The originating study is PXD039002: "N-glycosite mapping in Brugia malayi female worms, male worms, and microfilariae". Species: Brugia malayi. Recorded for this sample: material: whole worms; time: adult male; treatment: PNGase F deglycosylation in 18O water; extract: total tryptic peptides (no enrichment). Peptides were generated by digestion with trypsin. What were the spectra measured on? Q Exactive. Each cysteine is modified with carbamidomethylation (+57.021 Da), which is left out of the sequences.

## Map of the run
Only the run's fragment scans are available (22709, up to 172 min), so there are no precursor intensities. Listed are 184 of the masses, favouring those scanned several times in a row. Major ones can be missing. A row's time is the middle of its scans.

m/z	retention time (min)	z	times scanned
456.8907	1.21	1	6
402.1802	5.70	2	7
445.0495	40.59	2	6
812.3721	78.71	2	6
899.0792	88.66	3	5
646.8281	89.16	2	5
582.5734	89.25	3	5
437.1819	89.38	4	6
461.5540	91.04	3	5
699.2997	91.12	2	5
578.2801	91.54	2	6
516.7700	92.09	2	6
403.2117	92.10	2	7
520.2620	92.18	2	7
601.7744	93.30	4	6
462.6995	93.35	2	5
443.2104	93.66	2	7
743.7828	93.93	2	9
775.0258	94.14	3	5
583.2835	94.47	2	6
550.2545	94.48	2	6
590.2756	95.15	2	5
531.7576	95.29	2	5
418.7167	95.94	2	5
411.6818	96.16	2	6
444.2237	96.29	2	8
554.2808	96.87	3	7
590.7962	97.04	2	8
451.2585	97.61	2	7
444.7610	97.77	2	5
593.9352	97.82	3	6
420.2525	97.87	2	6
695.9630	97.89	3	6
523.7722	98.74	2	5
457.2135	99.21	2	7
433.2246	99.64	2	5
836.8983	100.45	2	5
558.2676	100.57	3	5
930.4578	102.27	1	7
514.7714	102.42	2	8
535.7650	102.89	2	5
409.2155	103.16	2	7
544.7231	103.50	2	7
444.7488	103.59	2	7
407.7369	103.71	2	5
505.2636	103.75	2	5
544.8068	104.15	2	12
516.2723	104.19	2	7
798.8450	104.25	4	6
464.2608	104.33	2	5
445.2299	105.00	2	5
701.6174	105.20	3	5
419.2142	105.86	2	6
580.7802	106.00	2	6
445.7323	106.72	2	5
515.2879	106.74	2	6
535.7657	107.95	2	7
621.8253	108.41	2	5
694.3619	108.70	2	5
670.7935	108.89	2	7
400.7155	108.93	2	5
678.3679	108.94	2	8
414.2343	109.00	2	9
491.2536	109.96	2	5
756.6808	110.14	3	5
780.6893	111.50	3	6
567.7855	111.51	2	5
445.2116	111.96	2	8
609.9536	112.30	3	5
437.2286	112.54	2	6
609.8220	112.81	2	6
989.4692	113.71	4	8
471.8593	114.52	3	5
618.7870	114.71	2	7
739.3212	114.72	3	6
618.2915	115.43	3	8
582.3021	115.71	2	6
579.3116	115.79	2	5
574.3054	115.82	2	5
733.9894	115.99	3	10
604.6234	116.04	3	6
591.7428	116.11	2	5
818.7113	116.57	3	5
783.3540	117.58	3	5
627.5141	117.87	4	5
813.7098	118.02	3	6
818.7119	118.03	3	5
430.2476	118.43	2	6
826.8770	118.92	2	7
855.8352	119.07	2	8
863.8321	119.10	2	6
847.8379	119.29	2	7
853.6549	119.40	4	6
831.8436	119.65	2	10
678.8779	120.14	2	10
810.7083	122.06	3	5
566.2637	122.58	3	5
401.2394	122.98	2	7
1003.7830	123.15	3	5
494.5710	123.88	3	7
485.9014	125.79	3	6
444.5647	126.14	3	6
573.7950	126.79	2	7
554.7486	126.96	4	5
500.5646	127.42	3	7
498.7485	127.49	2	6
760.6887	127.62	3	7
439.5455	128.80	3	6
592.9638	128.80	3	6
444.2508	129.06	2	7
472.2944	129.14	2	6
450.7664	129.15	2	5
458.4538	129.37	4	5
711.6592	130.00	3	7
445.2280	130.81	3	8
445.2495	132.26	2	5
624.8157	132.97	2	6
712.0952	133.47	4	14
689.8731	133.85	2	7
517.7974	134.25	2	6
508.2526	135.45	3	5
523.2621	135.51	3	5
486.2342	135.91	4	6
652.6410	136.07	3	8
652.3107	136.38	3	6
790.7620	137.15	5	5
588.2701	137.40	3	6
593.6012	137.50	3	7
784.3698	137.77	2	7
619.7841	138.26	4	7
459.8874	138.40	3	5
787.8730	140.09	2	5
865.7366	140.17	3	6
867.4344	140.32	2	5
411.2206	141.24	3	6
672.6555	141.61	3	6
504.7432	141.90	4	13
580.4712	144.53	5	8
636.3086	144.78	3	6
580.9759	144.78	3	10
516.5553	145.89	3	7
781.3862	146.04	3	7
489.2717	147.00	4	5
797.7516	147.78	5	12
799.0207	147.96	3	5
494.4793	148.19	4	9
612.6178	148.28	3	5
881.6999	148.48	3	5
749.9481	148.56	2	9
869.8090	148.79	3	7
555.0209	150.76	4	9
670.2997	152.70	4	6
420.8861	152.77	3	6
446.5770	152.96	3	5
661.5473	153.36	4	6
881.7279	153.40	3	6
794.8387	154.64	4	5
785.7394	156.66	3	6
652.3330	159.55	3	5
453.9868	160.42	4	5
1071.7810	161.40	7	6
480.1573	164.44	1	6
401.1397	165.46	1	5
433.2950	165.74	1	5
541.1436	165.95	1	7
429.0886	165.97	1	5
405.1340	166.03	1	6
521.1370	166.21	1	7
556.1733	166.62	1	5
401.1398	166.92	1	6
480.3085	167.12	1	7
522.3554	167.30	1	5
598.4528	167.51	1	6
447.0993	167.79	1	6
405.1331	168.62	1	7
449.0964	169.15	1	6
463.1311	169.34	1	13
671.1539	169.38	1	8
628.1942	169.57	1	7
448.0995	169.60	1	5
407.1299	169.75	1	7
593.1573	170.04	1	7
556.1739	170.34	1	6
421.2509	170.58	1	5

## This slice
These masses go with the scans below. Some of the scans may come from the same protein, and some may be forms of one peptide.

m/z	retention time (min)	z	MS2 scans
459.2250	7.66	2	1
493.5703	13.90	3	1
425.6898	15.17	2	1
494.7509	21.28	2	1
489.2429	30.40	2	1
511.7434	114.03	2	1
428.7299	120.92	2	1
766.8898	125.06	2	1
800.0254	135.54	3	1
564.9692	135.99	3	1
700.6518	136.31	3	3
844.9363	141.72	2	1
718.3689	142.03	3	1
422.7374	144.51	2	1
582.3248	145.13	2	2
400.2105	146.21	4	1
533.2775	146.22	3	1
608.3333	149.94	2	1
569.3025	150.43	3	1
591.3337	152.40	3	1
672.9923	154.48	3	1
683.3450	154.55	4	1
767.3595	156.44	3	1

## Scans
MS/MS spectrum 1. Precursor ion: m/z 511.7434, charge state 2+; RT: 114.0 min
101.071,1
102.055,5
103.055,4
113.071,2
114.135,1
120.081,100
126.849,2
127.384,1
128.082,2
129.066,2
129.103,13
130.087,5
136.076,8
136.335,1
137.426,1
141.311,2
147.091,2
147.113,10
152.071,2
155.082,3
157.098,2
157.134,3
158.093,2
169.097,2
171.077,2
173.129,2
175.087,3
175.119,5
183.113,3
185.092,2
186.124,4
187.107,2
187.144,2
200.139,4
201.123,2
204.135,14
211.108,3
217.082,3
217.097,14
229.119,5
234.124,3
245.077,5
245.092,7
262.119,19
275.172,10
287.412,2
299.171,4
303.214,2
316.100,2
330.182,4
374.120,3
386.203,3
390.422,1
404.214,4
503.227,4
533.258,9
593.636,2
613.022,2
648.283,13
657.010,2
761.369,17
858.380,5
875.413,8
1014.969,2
Putative IDs:
1. FNLDEEAGK, 0.99
Assignments: 101.071 (internal AG-CO), 102.055 (imm. E), 120.081 (imm. F), 129.066 (internal AG), 129.103 (y1-H2O+), 130.087 (y1-NH3+), 147.113 (y1+), 186.124 (y2-H2O+), 187.107 (y2-NH3+), 201.123 (internal LD-CO), 204.135 (y2+), 217.082 (internal DE-CO), 229.119 (internal LD), 234.124 (a2+), 245.077 (internal DE), 245.092 (b2-NH3+), 262.119 (b2+), 275.172 (y3+), 374.120 (internal DEE), 386.203 (y4-H2O+), 404.214 (y4+), 503.227 (prec-NH3++), 533.258 (y5+), 648.283 (y6+), 761.369 (y7+), 858.380 (y8-NH3+), 875.413 (y8+)

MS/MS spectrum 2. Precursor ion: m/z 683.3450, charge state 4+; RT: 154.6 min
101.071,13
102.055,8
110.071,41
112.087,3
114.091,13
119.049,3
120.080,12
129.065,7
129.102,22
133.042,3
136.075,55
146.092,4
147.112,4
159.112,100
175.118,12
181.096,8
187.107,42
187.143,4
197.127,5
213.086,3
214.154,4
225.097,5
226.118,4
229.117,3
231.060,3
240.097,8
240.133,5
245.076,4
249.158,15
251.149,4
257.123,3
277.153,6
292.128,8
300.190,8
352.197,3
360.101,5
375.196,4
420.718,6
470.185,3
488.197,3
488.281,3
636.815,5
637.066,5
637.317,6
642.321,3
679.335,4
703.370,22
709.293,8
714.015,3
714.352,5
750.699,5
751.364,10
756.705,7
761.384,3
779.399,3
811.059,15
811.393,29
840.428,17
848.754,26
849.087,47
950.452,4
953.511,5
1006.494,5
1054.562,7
Putative IDs:
1. SVLYQQLDEKDDEITLHSQLAER, 0.99
Assignments: 101.071 (imm. Q), 102.055 (imm. E), 110.071 (imm. H), 112.087 (imm. R-NH3), 136.075 (imm. Y), 159.112 (a2+), 175.118 (y1+), 187.107 (b2+), 225.097 (internal HS), 229.117 (internal LD), 231.060 (internal DD), 245.076 (internal DE), 249.158 (internal LY-CO), 251.149 (internal LH), 257.123 (internal QQ), 277.153 (internal LY), 292.128 (internal YQ), 300.190 (b3+), 352.197 (internal TLH), 360.101 (internal DDE), 375.196 (y3+), 420.718 (y7++), 488.197 (internal DEKD), 488.281 (y4+), 636.815 (y21++++), 637.066 (y21++++ iso1), 637.317 (y21++++ iso2), 703.370 (y6+), 714.015 (y18+++), 714.352 (y18+++ iso1), 756.705 (y19+++), 811.059 (y20+++), 811.393 (y20+++ iso1), 840.428 (y7+), 848.754 (y21+++), 849.087 (y21+++ iso1), 953.511 (y8+), 1006.494 (y17++), 1054.562 (y9+)

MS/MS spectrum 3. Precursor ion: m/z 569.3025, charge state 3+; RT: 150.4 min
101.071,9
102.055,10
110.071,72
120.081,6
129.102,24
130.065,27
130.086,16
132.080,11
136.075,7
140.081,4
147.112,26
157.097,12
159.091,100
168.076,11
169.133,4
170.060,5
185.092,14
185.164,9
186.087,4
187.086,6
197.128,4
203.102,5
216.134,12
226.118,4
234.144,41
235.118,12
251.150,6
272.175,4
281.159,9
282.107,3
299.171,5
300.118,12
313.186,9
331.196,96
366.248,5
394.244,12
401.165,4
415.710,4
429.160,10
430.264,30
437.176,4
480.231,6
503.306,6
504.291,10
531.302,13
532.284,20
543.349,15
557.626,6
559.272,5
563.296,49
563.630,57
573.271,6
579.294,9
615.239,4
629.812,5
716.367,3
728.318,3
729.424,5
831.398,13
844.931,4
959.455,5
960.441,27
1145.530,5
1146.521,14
Putative IDs:
1. QGLIHPSDEWIVPSK, 0.99
Assignments: 101.071 (a1+), 102.055 (imm. E), 110.071 (imm. H), 129.102 (y1-H2O+), 130.086 (y1-NH3+), 147.112 (y1+), 157.097 (y3-H2O++), 159.091 (imm. W), 168.076 (b2-H2O+), 169.133 (internal VP-CO), 185.092 (internal PS), 186.087 (b2+), 197.128 (internal VP), 216.134 (y2-H2O+), 234.144 (y2+), 235.118 (internal HP), 251.150 (internal IH), 272.175 (y5++), 281.159 (b3-H2O+), 282.107 (internal PSD-H2O), 299.171 (b3+), 300.118 (internal PSD), 313.186 (y3-H2O+), 331.196 (y3+), 394.244 (b4-H2O+), 415.710 (b8-H2O++), 429.160 (internal PSDE), 430.264 (y4+), 437.176 (internal HPSD), 480.231 (b9-H2O++), 531.302 (b5-H2O+), 532.284 (b5-NH3+), 543.349 (y5+), 563.296 (prec-H2O+++), 563.630 (prec-NH3+++), 573.271 (b10-H2O++), 579.294 (y10++), 615.239 (internal PSDEW), 629.812 (b11-H2O++), 716.367 (b7-NH3+), 728.318 (internal PSDEWI), 729.424 (y6+), 831.398 (b8-NH3+), 959.455 (b9-H2O+), 960.441 (b9-NH3+), 1145.530 (b10-H2O+), 1146.521 (b10-NH3+)

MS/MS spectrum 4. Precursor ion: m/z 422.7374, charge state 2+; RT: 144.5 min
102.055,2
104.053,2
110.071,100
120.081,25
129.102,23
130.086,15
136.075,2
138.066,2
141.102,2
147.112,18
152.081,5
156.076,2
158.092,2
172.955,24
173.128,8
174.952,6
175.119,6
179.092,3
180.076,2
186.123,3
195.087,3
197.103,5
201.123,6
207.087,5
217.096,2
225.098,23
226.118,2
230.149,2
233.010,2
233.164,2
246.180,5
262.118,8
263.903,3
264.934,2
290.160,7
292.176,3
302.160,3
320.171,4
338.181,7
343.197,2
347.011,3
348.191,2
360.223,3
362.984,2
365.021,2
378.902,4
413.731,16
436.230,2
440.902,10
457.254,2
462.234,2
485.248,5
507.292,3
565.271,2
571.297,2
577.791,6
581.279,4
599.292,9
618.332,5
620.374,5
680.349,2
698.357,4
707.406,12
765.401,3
Putative IDs:
1. HSIFNVK, 0.99
Assignments: 110.071 (imm. H), 120.081 (imm. F), 129.102 (y1-H2O+), 130.086 (y1-NH3+), 147.112 (y1+), 173.128 (internal SI-CO), 197.103 (a2+), 201.123 (internal SI), 207.087 (b2-H2O+), 225.098 (b2+), 246.180 (y2+), 262.118 (internal FN), 320.171 (b3-H2O+), 338.181 (b3+), 343.197 (y3-NH3+), 348.191 (internal SIF), 360.223 (y3+), 413.731 (prec-H2O++), 457.254 (a4+), 462.234 (internal SIFN), 485.248 (b4+), 507.292 (y4+), 571.297 (a5+), 581.279 (b5-H2O+), 599.292 (b5+), 620.374 (y5+), 680.349 (b6-H2O+), 698.357 (b6+), 707.406 (y6+)

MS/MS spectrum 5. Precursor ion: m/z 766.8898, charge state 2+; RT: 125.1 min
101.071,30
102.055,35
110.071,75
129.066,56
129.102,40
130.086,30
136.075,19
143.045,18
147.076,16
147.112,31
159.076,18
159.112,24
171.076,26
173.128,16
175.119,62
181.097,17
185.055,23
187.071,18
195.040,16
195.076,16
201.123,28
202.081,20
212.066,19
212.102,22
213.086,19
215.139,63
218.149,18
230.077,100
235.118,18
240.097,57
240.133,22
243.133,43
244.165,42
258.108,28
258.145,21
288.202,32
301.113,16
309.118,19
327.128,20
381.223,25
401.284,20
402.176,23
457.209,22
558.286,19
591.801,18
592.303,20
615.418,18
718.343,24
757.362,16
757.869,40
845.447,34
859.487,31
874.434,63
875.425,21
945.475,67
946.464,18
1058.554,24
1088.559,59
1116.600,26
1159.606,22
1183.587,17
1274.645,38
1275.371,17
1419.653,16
Putative IDs:
1. IEMTLAGVNTEQAR, 0.99
Assignments: 101.071 (imm. Q), 102.055 (imm. E), 175.119 (y1+), 215.139 (a2+), 243.133 (b2+), 457.209 (b4-H2O+), 718.343 (y6+), 874.434 (y8+), 945.475 (y9+), 1058.554 (y10+), 1159.606 (y11+)

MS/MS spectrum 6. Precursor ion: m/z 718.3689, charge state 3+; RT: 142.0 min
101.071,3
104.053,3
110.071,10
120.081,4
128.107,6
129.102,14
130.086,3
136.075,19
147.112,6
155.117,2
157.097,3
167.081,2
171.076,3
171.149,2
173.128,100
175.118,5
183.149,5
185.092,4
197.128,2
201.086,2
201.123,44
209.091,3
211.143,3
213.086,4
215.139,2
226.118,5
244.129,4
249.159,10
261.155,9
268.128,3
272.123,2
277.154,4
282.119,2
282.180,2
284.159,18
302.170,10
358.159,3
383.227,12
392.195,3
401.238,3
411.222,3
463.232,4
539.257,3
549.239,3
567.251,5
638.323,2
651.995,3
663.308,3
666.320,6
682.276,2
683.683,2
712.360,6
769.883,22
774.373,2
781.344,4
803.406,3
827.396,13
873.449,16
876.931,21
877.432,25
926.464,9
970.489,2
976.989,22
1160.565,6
Putative IDs:
1. SITVVDPSTGSHVPIAEAMNK, 0.99
Assignments: 104.053 (imm. M), 110.071 (imm. H), 129.102 (y1-H2O+), 130.086 (y1-NH3+), 147.112 (y1+), 157.097 (internal PS-CO), 167.081 (internal PS-H2O), 173.128 (a2+), 183.149 (internal PI-CO), 185.092 (internal PS), 197.128 (internal VP), 201.086 (internal AE), 201.123 (b2+), 211.143 (internal PI), 213.086 (internal DP), 215.139 (internal IT), 244.129 (y2-NH3+), 261.155 (y2+), 272.123 (internal AEA), 282.119 (internal GSH), 282.180 (internal PIA), 284.159 (b3-H2O+), 302.170 (b3+), 383.227 (b4-H2O+), 392.195 (y3+), 401.238 (b4+), 411.222 (internal VVDP), 463.232 (y4+), 567.251 (internal PSTGSH), 663.308 (y6+), 712.360 (prec-H2O+++), 769.883 (y15++), 827.396 (y16++), 873.449 (y8+), 876.931 (y17++), 877.432 (y17++ iso1), 926.464 (y18++), 976.989 (y19++)

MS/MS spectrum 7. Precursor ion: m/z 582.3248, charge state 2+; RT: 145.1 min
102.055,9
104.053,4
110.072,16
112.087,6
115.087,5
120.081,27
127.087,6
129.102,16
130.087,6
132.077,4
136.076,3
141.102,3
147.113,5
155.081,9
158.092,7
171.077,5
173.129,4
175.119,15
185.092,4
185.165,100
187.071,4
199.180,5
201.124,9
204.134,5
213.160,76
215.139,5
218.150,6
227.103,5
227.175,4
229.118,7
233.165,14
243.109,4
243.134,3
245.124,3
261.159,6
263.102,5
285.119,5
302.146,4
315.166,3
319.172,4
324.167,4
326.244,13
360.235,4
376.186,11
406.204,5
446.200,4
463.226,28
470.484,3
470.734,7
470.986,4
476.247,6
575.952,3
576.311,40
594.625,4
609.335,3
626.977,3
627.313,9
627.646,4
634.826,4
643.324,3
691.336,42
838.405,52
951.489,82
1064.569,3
Putative IDs:
1. VILFDLGSGSR, 0.99
Assignments: 112.087 (imm. R-NH3), 120.081 (imm. F), 158.092 (y1-NH3+), 175.119 (y1+), 185.165 (a2+), 199.180 (internal IL-CO), 201.124 (internal DL-CO), 213.160 (b2+), 227.175 (internal IL), 229.118 (internal DL), 233.165 (internal LF-CO), 245.124 (y2-NH3+), 261.159 (internal LF), 263.102 (internal FD), 302.146 (y3-NH3+), 315.166 (internal LGSG), 319.172 (y3+), 326.244 (b3+), 376.186 (internal LFD), 406.204 (y4+), 446.200 (y5-NH3+), 463.226 (y5+), 476.247 (y9++), 576.311 (y6+), 691.336 (y7+), 838.405 (y8+), 951.489 (y9+), 1064.569 (y10+)

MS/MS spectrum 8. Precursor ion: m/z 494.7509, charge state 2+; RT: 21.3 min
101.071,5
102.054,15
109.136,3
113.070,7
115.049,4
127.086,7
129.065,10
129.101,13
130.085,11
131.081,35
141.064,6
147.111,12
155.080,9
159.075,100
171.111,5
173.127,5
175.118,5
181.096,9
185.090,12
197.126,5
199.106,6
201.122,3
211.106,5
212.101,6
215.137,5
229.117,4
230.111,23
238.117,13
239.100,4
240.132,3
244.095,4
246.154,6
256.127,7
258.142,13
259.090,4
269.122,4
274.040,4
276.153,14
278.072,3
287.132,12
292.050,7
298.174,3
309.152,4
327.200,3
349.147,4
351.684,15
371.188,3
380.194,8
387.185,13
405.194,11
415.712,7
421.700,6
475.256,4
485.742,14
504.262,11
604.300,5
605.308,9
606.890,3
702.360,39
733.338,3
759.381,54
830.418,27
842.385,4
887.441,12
Putative IDs:
1. TGAGPTVEEK, 0.99
Assignments: 101.071 (internal GA-CO), 102.054 (imm. E), 127.086 (internal GP-CO), 129.065 (internal GA), 129.101 (y1-H2O+), 130.085 (y1-NH3+), 131.081 (a2+), 141.064 (b2-H2O+), 147.111 (y1+), 155.080 (internal GP), 159.075 (b2+), 171.111 (internal PT-CO), 173.127 (internal TV-CO), 181.096 (internal PT-H2O), 199.106 (internal PT), 201.122 (internal TV), 211.106 (internal VE-H2O), 212.101 (b3-H2O+), 229.117 (internal VE), 230.111 (b3+), 238.117 (internal GPT-H2O), 256.127 (internal GPT), 258.142 (y2-H2O+), 259.090 (internal EE), 269.122 (b4-H2O+), 276.153 (y2+), 287.132 (b4+), 298.174 (internal PTV), 351.684 (y6++), 371.188 (y7-H2O++), 380.194 (y7++), 387.185 (y3-H2O+), 405.194 (y3+), 415.712 (y8++), 485.742 (prec-H2O++), 504.262 (y4+), 605.308 (y5+), 702.360 (y6+), 759.381 (y7+), 830.418 (y8+), 842.385 (b9+), 887.441 (y9+)

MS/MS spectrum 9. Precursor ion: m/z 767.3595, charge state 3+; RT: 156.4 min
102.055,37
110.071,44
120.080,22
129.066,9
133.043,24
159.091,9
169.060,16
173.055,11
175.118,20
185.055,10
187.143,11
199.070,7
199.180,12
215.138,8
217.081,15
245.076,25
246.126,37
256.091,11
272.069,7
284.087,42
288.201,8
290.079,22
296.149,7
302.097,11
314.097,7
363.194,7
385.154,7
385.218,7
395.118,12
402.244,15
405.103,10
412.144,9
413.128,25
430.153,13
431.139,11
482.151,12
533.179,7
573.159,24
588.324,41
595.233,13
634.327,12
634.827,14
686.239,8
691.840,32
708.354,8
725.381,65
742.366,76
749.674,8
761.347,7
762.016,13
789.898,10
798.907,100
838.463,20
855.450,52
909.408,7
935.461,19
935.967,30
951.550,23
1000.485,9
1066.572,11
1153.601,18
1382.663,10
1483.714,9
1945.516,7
Putative IDs:
1. EGDECILTDNSDLIHWNIR, 0.99
Assignments: 102.055 (a1+), 110.071 (imm. H), 133.043 (imm. C(cam)), 159.091 (imm. W), 169.060 (b2-H2O+), 173.055 (internal GD), 175.118 (y1+), 187.143 (internal LT-CO), 199.070 (internal TD-H2O), 215.138 (internal LT), 217.081 (internal TD), 245.076 (internal DE), 272.069 (internal EC-H2O), 284.087 (b3-H2O+), 288.201 (y2+), 290.079 (internal EC), 302.097 (b3+), 363.194 (y5++), 385.218 (y3-NH3+), 402.244 (y3+), 405.103 (internal DEC), 413.128 (b4-H2O+), 431.139 (b4+), 573.159 (b5-H2O+), 588.324 (y4+), 634.327 (y10++), 634.827 (y10++ iso1), 686.239 (b6-H2O+), 691.840 (y11++), 708.354 (y5-NH3+), 725.381 (y5+), 742.366 (y12++), 761.347 (prec-H2O+++), 789.898 (y13-H2O++), 798.907 (y13++), 838.463 (y6+), 855.450 (y14++), 935.461 (y15++), 935.967 (y15++ iso1), 951.550 (y7+), 1066.572 (y8+), 1153.601 (y9+), 1382.663 (y11+), 1483.714 (y12+)

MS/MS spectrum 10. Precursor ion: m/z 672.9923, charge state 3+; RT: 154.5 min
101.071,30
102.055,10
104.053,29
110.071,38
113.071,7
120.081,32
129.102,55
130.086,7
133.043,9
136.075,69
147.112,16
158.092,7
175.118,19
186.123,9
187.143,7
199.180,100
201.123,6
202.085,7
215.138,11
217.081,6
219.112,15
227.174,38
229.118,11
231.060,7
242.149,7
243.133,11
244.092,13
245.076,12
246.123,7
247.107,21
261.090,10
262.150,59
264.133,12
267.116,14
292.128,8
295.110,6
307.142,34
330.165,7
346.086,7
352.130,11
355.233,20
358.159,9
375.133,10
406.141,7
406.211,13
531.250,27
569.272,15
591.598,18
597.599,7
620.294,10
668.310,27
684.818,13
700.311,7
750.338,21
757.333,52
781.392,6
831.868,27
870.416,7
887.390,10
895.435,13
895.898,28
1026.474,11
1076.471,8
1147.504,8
Putative IDs:
1. LIQYMENVMNIHGPDSR, 0.99
Assignments: 101.071 (imm. Q), 102.055 (imm. E), 104.053 (imm. M), 110.071 (imm. H), 136.075 (imm. Y), 158.092 (y1-NH3+), 175.118 (y1+), 199.180 (a2+), 227.174 (b2+), 242.149 (internal IQ), 244.092 (internal EN), 261.090 (internal ME), 262.150 (y2+), 264.133 (internal QY-CO), 267.116 (internal YM-CO), 292.128 (internal QY), 295.110 (internal YM), 355.233 (b3+), 375.133 (internal MEN), 531.250 (y5+), 597.599 (y15+++), 620.294 (y11++), 668.310 (y6+), 684.818 (y12++), 750.338 (y13++), 781.392 (y7+), 831.868 (y14++), 887.390 (y15-NH3++), 895.435 (y8+), 895.898 (y15++), 1026.474 (y9+)

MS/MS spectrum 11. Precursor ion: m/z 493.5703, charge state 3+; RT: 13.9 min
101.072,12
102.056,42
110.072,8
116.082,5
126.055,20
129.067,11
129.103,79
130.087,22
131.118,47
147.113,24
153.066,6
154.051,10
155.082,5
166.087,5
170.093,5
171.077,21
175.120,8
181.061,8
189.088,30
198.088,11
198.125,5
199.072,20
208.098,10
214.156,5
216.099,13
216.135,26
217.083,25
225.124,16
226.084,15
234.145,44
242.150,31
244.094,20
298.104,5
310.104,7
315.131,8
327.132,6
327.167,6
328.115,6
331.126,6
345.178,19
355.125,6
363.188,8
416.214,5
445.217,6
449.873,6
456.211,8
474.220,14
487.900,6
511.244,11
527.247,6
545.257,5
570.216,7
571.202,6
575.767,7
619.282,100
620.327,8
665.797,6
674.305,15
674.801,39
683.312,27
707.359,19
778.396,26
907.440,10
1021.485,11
Putative IDs:
1. IQSENEASKEESK, 0.99
Assignments: 101.072 (imm. Q), 102.056 (imm. E), 129.103 (y1-H2O+), 130.087 (y1-NH3+), 147.113 (y1+), 189.088 (internal SE-CO), 198.088 (internal QS-H2O), 199.072 (internal SE-H2O), 214.156 (a2+), 216.099 (internal QS), 216.135 (y2-H2O+), 217.083 (internal SE), 225.124 (b2-NH3+), 226.084 (internal EN-H2O), 234.145 (y2+), 242.150 (b2+), 244.094 (internal EN), 315.131 (internal NEA), 331.126 (internal SEN), 345.178 (y3-H2O+), 363.188 (y3+), 416.214 (internal EASK), 445.217 (y8-H2O++), 474.220 (y4-H2O+), 487.900 (prec-NH3+++), 511.244 (y9++), 575.767 (y10++), 619.282 (y11++), 620.327 (y5+), 674.305 (y12-H2O++), 674.801 (y12-NH3++), 683.312 (y12++), 707.359 (y6+), 778.396 (y7+), 907.440 (y8+), 1021.485 (y9+)

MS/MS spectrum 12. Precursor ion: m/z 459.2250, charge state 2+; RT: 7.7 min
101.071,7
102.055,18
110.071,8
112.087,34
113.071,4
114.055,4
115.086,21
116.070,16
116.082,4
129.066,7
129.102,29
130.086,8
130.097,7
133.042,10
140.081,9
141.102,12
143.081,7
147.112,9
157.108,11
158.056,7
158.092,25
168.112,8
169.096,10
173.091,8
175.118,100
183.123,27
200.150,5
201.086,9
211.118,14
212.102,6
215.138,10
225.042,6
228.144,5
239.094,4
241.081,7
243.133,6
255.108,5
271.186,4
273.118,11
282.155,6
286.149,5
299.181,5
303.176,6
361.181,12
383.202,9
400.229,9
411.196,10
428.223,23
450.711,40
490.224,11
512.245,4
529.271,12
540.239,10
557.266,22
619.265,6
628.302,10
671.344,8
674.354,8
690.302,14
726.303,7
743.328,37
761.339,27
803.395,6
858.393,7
Putative IDs:
1. RAAEEADR, 0.99
Assignments: 102.055 (imm. E), 112.087 (imm. R-NH3), 115.086 (internal AA-CO), 143.081 (internal AA), 157.108 (y1-H2O+), 158.092 (y1-NH3+), 173.091 (internal AE-CO), 175.118 (y1+), 200.150 (a2+), 201.086 (internal AE), 211.118 (b2-NH3+), 228.144 (b2+), 271.186 (a3+), 273.118 (y2-NH3+), 282.155 (b3-NH3+), 299.181 (b3+), 361.181 (y3+), 400.229 (a4+), 411.196 (b4-NH3+), 428.223 (b4+), 450.711 (prec-NH3++), 490.224 (y4+), 529.271 (a5+), 540.239 (b5-NH3+), 557.266 (b5+), 619.265 (y5+), 628.302 (b6+), 690.302 (y6+), 726.303 (b7-NH3+), 743.328 (b7+), 761.339 (y7+)

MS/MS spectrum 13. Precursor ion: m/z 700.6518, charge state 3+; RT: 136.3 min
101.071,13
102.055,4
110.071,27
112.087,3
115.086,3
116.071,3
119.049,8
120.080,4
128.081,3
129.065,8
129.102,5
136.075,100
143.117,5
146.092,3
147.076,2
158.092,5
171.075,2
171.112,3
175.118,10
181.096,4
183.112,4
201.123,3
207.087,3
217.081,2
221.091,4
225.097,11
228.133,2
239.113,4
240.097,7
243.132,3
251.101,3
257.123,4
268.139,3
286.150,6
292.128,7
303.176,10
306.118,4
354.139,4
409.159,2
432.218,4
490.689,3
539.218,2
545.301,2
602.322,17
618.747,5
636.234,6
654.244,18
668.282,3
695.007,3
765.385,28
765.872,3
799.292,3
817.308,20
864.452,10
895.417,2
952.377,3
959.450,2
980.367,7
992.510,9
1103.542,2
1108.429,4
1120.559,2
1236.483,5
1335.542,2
Putative IDs:
1. HSEANDYYQQVYGLEQR, 0.99
Assignments: 101.071 (imm. Q), 102.055 (imm. E), 110.071 (imm. H), 112.087 (imm. R-NH3), 136.075 (imm. Y), 143.117 (internal GL-CO), 158.092 (y1-NH3+), 171.112 (internal GL), 175.118 (y1+), 207.087 (b2-H2O+), 217.081 (internal SE), 221.091 (internal YG), 225.097 (b2+), 228.133 (internal QV), 243.132 (internal LE), 257.123 (internal QQ), 286.150 (y2-NH3+), 292.128 (internal YQ), 303.176 (y2+), 354.139 (b3+), 409.159 (b7++), 432.218 (y3+), 490.689 (b8++), 539.218 (b5+), 545.301 (y4+), 602.322 (y5+), 618.747 (b10++), 636.234 (b6-H2O+), 654.244 (b6+), 668.282 (b11++), 765.385 (y6+), 799.292 (b7-H2O+), 817.308 (b7+), 864.452 (y7+), 952.377 (a8+), 980.367 (b8+), 992.510 (y8+), 1103.542 (y9-NH3+), 1108.429 (b9+), 1120.559 (y9+), 1236.483 (b10+), 1335.542 (b11+)

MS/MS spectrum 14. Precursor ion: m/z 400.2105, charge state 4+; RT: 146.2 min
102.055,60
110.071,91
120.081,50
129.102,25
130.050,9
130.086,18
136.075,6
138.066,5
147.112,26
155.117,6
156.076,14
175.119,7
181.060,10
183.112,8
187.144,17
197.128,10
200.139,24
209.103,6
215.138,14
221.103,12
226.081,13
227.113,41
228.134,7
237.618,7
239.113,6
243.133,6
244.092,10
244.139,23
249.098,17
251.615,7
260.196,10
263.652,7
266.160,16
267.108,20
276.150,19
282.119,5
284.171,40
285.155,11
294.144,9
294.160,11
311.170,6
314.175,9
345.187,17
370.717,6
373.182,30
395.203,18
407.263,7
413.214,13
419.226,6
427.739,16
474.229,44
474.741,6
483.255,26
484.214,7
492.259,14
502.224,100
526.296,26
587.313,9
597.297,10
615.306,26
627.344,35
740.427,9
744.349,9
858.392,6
Putative IDs:
1. SREELENLTIEHK, 0.99
Assignments: 102.055 (imm. E), 110.071 (imm. H), 129.102 (y1-H2O+), 130.086 (y1-NH3+), 147.112 (y1+), 187.144 (internal LT-CO), 197.128 (internal LT-H2O), 200.139 (internal NL-CO), 215.138 (internal LT), 226.081 (internal EN-H2O), 227.113 (b2-NH3+), 228.134 (internal NL), 239.113 (internal EH-CO), 243.133 (internal EL), 244.092 (internal EN), 244.139 (b2+), 249.098 (internal EH-H2O), 251.615 (b4++), 263.652 (y4++), 266.160 (y2-H2O+), 267.108 (internal EH), 284.171 (y2+), 314.175 (y5++), 345.187 (a3+), 370.717 (y6++), 373.182 (b3+), 395.203 (y3-H2O+), 413.214 (y3+), 419.226 (y7-NH3++), 427.739 (y7++), 474.229 (a4+), 483.255 (y8-H2O++), 484.214 (b4-H2O+), 492.259 (y8++), 502.224 (b4+), 526.296 (y4+), 587.313 (a5+), 597.297 (b5-H2O+), 615.306 (b5+), 627.344 (y5+), 740.427 (y6+), 744.349 (b6+), 858.392 (b7+)

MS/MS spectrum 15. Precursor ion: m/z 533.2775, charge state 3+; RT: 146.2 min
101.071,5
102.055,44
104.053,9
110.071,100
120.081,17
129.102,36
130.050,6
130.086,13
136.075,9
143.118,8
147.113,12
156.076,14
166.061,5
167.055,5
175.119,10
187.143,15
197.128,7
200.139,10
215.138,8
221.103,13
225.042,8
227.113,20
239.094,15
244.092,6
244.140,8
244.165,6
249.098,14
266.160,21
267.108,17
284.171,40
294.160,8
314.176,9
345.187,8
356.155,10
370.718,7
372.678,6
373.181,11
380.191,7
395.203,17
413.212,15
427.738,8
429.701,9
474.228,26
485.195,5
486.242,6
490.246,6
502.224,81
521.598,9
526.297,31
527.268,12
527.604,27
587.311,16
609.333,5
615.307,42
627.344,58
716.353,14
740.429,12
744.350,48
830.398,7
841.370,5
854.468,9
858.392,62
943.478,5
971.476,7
The same neutral mass as scan 14, in a different charge state and at about the same time. Shared peaks include scan 14's y2+, y3+, y4+, y5+, y5++, y6+, y6++ and y7++.
Putative IDs:
1. SREELENLTIEHK, 0.99
Assignments: 102.055 (imm. E), 110.071 (imm. H), 129.102 (y1-H2O+), 130.086 (y1-NH3+), 147.113 (y1+), 187.143 (internal LT-CO), 197.128 (internal LT-H2O), 215.138 (internal LT), 227.113 (b2-NH3+), 244.092 (internal EN), 244.140 (b2+), 249.098 (internal EH-H2O), 266.160 (y2-H2O+), 267.108 (internal EH), 284.171 (y2+), 314.176 (y5++), 345.187 (a3+), 356.155 (b3-NH3+), 370.718 (y6++), 372.678 (b6++), 373.181 (b3+), 380.191 (internal IEH), 395.203 (y3-H2O+), 413.212 (y3+), 427.738 (y7++), 429.701 (b7++), 474.228 (a4+), 485.195 (b4-NH3+), 486.242 (b8++), 502.224 (b4+), 526.297 (y4+), 527.268 (prec-H2O+++), 527.604 (prec-NH3+++), 587.311 (a5+), 609.333 (y5-H2O+), 615.307 (b5+), 627.344 (y5+), 716.353 (a6+), 740.429 (y6+), 744.350 (b6+), 830.398 (a7+), 841.370 (b7-NH3+), 854.468 (y7+), 858.392 (b7+), 943.478 (a8+), 971.476 (b8+)

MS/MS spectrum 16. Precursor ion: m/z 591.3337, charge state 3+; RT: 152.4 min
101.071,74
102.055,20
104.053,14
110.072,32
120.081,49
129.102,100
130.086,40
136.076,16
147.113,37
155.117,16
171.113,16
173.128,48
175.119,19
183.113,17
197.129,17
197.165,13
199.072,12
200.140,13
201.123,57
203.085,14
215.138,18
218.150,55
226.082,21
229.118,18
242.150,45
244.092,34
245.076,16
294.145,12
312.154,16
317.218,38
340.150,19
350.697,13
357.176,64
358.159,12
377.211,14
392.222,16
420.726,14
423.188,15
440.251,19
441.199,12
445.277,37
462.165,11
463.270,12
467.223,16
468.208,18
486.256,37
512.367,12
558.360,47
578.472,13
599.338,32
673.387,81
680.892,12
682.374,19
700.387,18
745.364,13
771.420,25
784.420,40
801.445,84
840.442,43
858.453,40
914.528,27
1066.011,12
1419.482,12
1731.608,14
Putative IDs:
1. KIEDLTASLQDLQVAK, 0.99
Assignments: 101.071 (imm. Q), 102.055 (imm. E), 129.102 (y1-H2O+), 130.086 (y1-NH3+), 147.113 (y1+), 171.113 (internal VA), 197.129 (internal LT-H2O), 200.140 (y2-H2O+), 201.123 (y2-NH3+), 215.138 (internal LT), 218.150 (y2+), 229.118 (internal DL), 242.150 (internal LQ), 244.092 (internal QD), 245.076 (internal ED), 317.218 (y3+), 340.150 (internal IED-H2O), 350.697 (b6++), 357.176 (internal LQD), 358.159 (internal IED), 377.211 (b7-H2O++), 392.222 (y7-H2O++), 420.726 (b8-H2O++), 445.277 (y4+), 486.256 (b4+), 558.360 (y5+), 599.338 (b5+), 673.387 (y6+), 682.374 (b6-H2O+), 700.387 (b6+), 771.420 (b7+), 784.420 (y7-NH3+), 801.445 (y7+), 840.442 (b8-H2O+), 858.453 (b8+), 914.528 (y8+)

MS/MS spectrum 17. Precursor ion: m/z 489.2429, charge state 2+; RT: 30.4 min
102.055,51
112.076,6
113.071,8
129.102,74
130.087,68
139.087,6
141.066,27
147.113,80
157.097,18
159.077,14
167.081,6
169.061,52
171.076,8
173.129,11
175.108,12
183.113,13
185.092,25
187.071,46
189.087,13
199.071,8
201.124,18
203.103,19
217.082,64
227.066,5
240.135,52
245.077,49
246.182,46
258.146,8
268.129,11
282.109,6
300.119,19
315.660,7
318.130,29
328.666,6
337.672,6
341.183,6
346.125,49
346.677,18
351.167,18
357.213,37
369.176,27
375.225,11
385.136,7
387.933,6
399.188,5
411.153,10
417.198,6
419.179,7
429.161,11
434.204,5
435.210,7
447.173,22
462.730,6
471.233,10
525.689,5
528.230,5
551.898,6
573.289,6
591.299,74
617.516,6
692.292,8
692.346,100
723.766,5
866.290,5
Putative IDs:
1. EGVTTDEVK, 0.99
Assignments: 102.055 (a1+), 129.102 (y1-H2O+), 130.087 (y1-NH3+), 147.113 (y1+), 157.097 (internal GV), 159.077 (a2+), 169.061 (b2-H2O+), 173.129 (internal VT-CO), 175.108 (internal TT-CO), 183.113 (internal VT-H2O), 185.092 (internal TT-H2O), 187.071 (b2+), 189.087 (internal TD-CO), 199.071 (internal TD-H2O), 201.124 (internal VT), 203.103 (internal TT), 217.082 (internal TD), 227.066 (internal DE-H2O), 245.077 (internal DE), 246.182 (y2+), 258.146 (a3+), 268.129 (b3-H2O+), 300.119 (internal TTD-H2O), 318.130 (internal TTD), 337.672 (y6-H2O++), 346.125 (internal TDE), 346.677 (y6++), 357.213 (y3-H2O+), 369.176 (b4-H2O+), 375.225 (y3+), 417.198 (internal VTTD), 447.173 (internal TTDE), 573.289 (y5-H2O+), 591.299 (y5+), 692.346 (y6+)

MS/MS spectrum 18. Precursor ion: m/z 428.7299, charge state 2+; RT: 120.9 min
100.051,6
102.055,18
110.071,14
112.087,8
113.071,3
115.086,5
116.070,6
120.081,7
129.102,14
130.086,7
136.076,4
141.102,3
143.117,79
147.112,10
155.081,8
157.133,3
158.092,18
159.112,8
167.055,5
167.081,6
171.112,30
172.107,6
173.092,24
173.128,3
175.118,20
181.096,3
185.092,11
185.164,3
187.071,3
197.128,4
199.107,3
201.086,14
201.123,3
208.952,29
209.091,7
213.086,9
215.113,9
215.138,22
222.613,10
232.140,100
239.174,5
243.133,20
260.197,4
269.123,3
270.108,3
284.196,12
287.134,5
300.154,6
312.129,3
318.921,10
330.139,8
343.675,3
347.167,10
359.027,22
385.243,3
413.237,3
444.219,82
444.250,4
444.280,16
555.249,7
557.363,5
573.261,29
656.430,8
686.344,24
Putative IDs:
1. GLLEPDGR, 0.99
Assignments: 102.055 (imm. E), 112.087 (imm. R-NH3), 143.117 (a2+), 158.092 (y1-NH3+), 171.112 (b2+), 175.118 (y1+), 185.092 (internal PD-CO), 213.086 (internal PD), 215.113 (y2-NH3+), 215.138 (internal LE-CO), 222.613 (y4++), 232.140 (y2+), 243.133 (internal LE), 270.108 (internal PDG), 284.196 (b3+), 287.134 (y5++), 330.139 (y3-NH3+), 343.675 (y6++), 347.167 (y3+), 385.243 (a4+), 413.237 (b4+), 444.219 (y4+), 555.249 (y5-H2O+), 573.261 (y5+), 686.344 (y6+)

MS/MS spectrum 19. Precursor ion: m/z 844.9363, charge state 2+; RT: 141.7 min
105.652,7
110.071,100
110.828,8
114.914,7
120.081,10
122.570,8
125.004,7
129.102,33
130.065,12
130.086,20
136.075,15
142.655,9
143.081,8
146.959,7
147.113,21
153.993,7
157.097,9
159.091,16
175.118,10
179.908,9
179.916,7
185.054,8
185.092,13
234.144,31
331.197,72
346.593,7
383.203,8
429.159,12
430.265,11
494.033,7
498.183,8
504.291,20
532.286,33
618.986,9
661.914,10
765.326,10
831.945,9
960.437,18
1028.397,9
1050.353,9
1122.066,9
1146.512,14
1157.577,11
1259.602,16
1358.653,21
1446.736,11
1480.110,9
Relative to scan 3, this peptide measures about 17.03 Da lighter. Recurring here: scan 3's y1+, y2+, y3+ and y4+.
Putative IDs:
1. (-17.03)-QGLIHPSDEWIVPSK, 0.99
Assignments: 110.071 (imm. H), 129.102 (y1-H2O+), 130.086 (y1-NH3+), 147.113 (y1+), 157.097 (internal PS-CO), 159.091 (imm. W), 185.092 (internal PS), 234.144 (y2+), 331.197 (y3+), 429.159 (internal PSDE), 430.265 (y4+), 504.291 (a5+), 532.286 (b5+), 960.437 (b9+), 1146.512 (b10+), 1157.577 (y10+), 1259.602 (b11+)

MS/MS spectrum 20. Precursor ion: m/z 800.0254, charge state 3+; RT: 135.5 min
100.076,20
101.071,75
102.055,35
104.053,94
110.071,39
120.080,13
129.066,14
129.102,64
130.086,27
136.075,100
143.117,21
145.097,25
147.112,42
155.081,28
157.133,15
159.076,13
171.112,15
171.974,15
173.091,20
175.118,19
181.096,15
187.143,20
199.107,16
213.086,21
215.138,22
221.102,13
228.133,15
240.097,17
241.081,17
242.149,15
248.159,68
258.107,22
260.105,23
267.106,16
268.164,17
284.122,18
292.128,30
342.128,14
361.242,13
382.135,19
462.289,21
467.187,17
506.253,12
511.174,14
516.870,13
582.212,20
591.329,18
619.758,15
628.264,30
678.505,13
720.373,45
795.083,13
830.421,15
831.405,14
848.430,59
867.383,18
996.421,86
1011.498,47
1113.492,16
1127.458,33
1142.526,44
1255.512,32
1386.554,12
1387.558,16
Putative IDs:
1. ATIAEHEDEMQMYQEETITK selected as M+1, 0.99
Assignments: 101.071 (imm. Q), 102.055 (imm. E), 104.053 (imm. M), 110.071 (imm. H), 129.102 (y1-H2O+), 130.086 (y1-NH3+), 136.075 (imm. Y), 145.097 (a2+), 147.112 (y1+), 155.081 (b2-H2O+), 173.091 (b2+), 187.143 (internal TI-CO), 215.138 (internal TI), 240.097 (internal QE-H2O), 248.159 (y2+), 258.107 (internal QE), 260.105 (internal MQ), 267.106 (internal EH), 268.164 (b3-H2O+), 292.128 (internal YQ), 361.242 (y3+), 382.135 (internal HED), 462.289 (y4+), 467.187 (internal AEHE), 506.253 (y8++), 511.174 (internal EHED), 591.329 (y5+), 619.758 (b11-NH3++), 628.264 (b11++), 720.373 (y6+), 830.421 (y7-H2O+), 831.405 (y7-NH3+), 848.430 (y7+), 867.383 (b8+), 996.421 (b9+), 1011.498 (y8+), 1127.458 (b10+), 1142.526 (y9+), 1255.512 (b11+), 1386.554 (b12+), 1387.558 (b12+ iso1)

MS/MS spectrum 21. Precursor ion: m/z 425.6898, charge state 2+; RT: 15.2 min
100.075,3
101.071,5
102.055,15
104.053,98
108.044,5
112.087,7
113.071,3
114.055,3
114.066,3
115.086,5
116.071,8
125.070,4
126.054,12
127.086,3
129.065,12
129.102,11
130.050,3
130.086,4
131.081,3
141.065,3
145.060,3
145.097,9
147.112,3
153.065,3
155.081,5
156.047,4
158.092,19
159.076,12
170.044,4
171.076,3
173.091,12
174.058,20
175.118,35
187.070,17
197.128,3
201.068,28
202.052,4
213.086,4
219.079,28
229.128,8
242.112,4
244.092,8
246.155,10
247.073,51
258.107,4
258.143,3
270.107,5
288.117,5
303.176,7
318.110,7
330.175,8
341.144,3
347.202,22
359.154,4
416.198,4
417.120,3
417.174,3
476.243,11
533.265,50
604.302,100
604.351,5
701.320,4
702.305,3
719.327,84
Putative IDs:
1. MDAGETAR, 0.99
Assignments: 101.071 (internal AG-CO), 102.055 (imm. E), 104.053 (imm. M), 112.087 (imm. R-NH3), 129.065 (internal AG), 145.097 (internal TA-CO), 155.081 (internal TA-H2O), 158.092 (y1-NH3+), 159.076 (internal DA-CO), 173.091 (internal TA), 175.118 (y1+), 187.070 (internal DA), 219.079 (a2+), 229.128 (y2-NH3+), 244.092 (internal DAG), 246.155 (y2+), 247.073 (b2+), 258.107 (internal AGE), 270.107 (internal GET-H2O), 288.117 (internal GET), 318.110 (b3+), 330.175 (y3-NH3+), 347.202 (y3+), 359.154 (internal AGET), 417.174 (prec-NH3++), 476.243 (y4+), 533.265 (y5+), 604.302 (y6+), 701.320 (y7-H2O+), 702.305 (y7-NH3+), 719.327 (y7+)

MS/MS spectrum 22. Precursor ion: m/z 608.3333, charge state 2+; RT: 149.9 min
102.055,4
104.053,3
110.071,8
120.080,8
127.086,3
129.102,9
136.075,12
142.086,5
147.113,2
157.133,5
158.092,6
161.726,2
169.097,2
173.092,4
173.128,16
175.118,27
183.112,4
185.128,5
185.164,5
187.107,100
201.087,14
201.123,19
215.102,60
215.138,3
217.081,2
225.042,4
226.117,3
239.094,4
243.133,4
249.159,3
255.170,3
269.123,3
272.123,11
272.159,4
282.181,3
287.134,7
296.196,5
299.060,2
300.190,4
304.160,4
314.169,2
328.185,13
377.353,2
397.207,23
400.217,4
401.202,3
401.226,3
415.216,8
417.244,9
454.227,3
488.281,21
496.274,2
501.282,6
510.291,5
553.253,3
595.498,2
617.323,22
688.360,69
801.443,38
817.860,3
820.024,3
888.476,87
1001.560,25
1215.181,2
Putative IDs:
1. DVISIAEALER, 0.99
Assignments: 102.055 (imm. E), 157.133 (internal IA-CO), 158.092 (y1-NH3+), 173.092 (internal AE-CO), 173.128 (internal IS-CO), 175.118 (y1+), 183.112 (internal IS-H2O), 185.128 (internal IA), 187.107 (a2+), 201.087 (internal AE), 201.123 (internal IS), 215.102 (b2+), 215.138 (internal LE-CO), 243.133 (internal LE), 272.123 (internal AEA), 272.159 (internal SIA), 287.134 (y2-NH3+), 300.190 (a3+), 304.160 (y2+), 314.169 (internal IAE), 328.185 (b3+), 397.207 (b4-H2O+), 400.217 (y3-NH3+), 401.202 (internal SIAE), 401.226 (y7++), 415.216 (b4+), 417.244 (y3+), 488.281 (y4+), 501.282 (y9++), 510.291 (b5-H2O+), 617.323 (y5+), 688.360 (y6+), 801.443 (y7+), 888.476 (y8+), 1001.560 (y9+)

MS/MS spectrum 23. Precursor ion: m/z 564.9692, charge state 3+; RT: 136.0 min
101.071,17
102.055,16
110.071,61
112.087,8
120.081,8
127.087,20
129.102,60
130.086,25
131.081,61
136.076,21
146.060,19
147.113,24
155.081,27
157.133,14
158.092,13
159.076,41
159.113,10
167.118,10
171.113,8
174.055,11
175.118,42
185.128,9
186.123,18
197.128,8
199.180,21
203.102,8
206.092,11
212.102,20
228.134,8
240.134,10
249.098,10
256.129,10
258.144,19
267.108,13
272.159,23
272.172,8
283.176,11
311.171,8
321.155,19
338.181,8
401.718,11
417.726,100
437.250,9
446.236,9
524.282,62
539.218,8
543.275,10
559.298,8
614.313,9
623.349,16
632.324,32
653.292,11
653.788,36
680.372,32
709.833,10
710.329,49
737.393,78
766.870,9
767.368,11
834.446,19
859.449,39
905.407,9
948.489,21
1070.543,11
Putative IDs:
1. KTETTALGGPGGVSVYR, 0.98
Assignments: 102.055 (imm. E), 112.087 (imm. R-NH3), 127.087 (internal GP-CO), 136.076 (imm. Y), 155.081 (internal GP), 157.133 (internal AL-CO), 158.092 (y1-NH3+), 171.113 (internal LG), 175.118 (y1+), 185.128 (internal AL), 203.102 (internal TT), 212.102 (internal GGP), 228.134 (internal LGG), 311.171 (internal PGGV), 321.155 (y2-NH3+), 338.181 (y2+), 401.718 (b8++), 417.726 (y8++), 437.250 (y3+), 446.236 (y9++), 524.282 (y4+), 543.275 (b5-H2O+), 614.313 (b6-H2O+), 623.349 (y5+), 632.324 (b6+), 680.372 (y6+), 737.393 (y7+), 834.446 (y8+), 859.449 (b9+), 948.489 (y10+), 1070.543 (b12+)

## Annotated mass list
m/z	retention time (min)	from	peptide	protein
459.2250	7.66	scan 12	RAAEEADR	Calponin-homology (CH) domain-containing protein (A0A4E9FH07)
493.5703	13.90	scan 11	IQSENEASKEESK	Bma-unc-116
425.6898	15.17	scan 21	MDAGETAR	Bma-gsy-1
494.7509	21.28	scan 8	TGAGPTVEEK	Calponin-homology (CH) domain-containing protein (A0A4E9FH07)
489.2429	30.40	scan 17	EGVTTDEVK	Calponin-homology (CH) domain-containing protein (A0A4E9FH07)
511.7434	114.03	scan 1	FNLDEEAGK	Bma-gsy-1
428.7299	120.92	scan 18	GLLEPDGR	Calponin-homology (CH) domain-containing protein (A0A4E9FH07)
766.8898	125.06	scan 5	IEMTLAGVNTEQAR	Bma-gsy-1
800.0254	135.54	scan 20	ATIAEHEDEMQMYQEETITK selected as M+1	Calponin-homology (CH) domain-containing protein (A0A4E9FH07)
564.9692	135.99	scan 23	KTETTALGGPGGVSVYR	Calponin-homology (CH) domain-containing protein (A0A4E9FH07)
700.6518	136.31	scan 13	HSEANDYYQQVYGLEQR	Calponin-homology (CH) domain-containing protein (A0A4E9FH07)
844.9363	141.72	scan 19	(-17.03)-QGLIHPSDEWIVPSK	Calponin-homology (CH) domain-containing protein (A0A4E9FH07)
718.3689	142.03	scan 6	SITVVDPSTGSHVPIAEAMNK	Calponin-homology (CH) domain-containing protein (A0A4E9FH07)
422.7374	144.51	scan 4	HSIFNVK	Calponin-homology (CH) domain-containing protein (A0A4E9FH07)
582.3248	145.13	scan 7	VILFDLGSGSR	Bma-gsy-1
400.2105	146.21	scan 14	SREELENLTIEHK	Calponin-homology (CH) domain-containing protein (A0A4E9FH07)
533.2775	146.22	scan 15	SREELENLTIEHK	Calponin-homology (CH) domain-containing protein (A0A4E9FH07)
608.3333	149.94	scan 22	DVISIAEALER	Calponin-homology (CH) domain-containing protein (A0A4E9FH07)
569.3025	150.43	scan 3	QGLIHPSDEWIVPSK	Calponin-homology (CH) domain-containing protein (A0A4E9FH07)
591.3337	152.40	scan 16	KIEDLTASLQDLQVAK	Bma-unc-116
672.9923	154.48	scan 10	LIQYMENVMNIHGPDSR	Calponin-homology (CH) domain-containing protein (A0A4E9FH07)
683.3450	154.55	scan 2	SVLYQQLDEKDDEITLHSQLAER	Bma-unc-116
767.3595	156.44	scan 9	EGDECILTDNSDLIHWNIR	Calponin-homology (CH) domain-containing protein (A0A4E9FH07)

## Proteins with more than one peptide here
- Scans 1, 5, 7 and 21: 4 peptides of Glycogen [starch] synthase (Bma-gsy-1, A0A4E9FF67). These scans cover residues 16-29, 33-40, 131-141 and 247-255 of its 673 residues.
- Scans 2, 11 and 16: 3 peptides of Kinesin-like protein (Bma-unc-116, A0A0H5S9P3). These scans cover residues 450-472, 501-513 and 733-748 of its 971 residues.
- Scans 3, 4, 6, 8, 9, 10, 12, 13, 14, 15, 17, 18, 19, 20, 22 and 23: 14 peptides of Calponin-homology (CH) domain-containing protein (Bm7639, A0A4E9FH07). These scans cover residues 656-672, 1011-1029, 1192-1204, 1455-1471, 1568-1575, 1722-1741, 2079-2097, 2124-2130, 2277-2285, 2319-2343, 2377-2393 and 2451-2471 of its 3649 residues.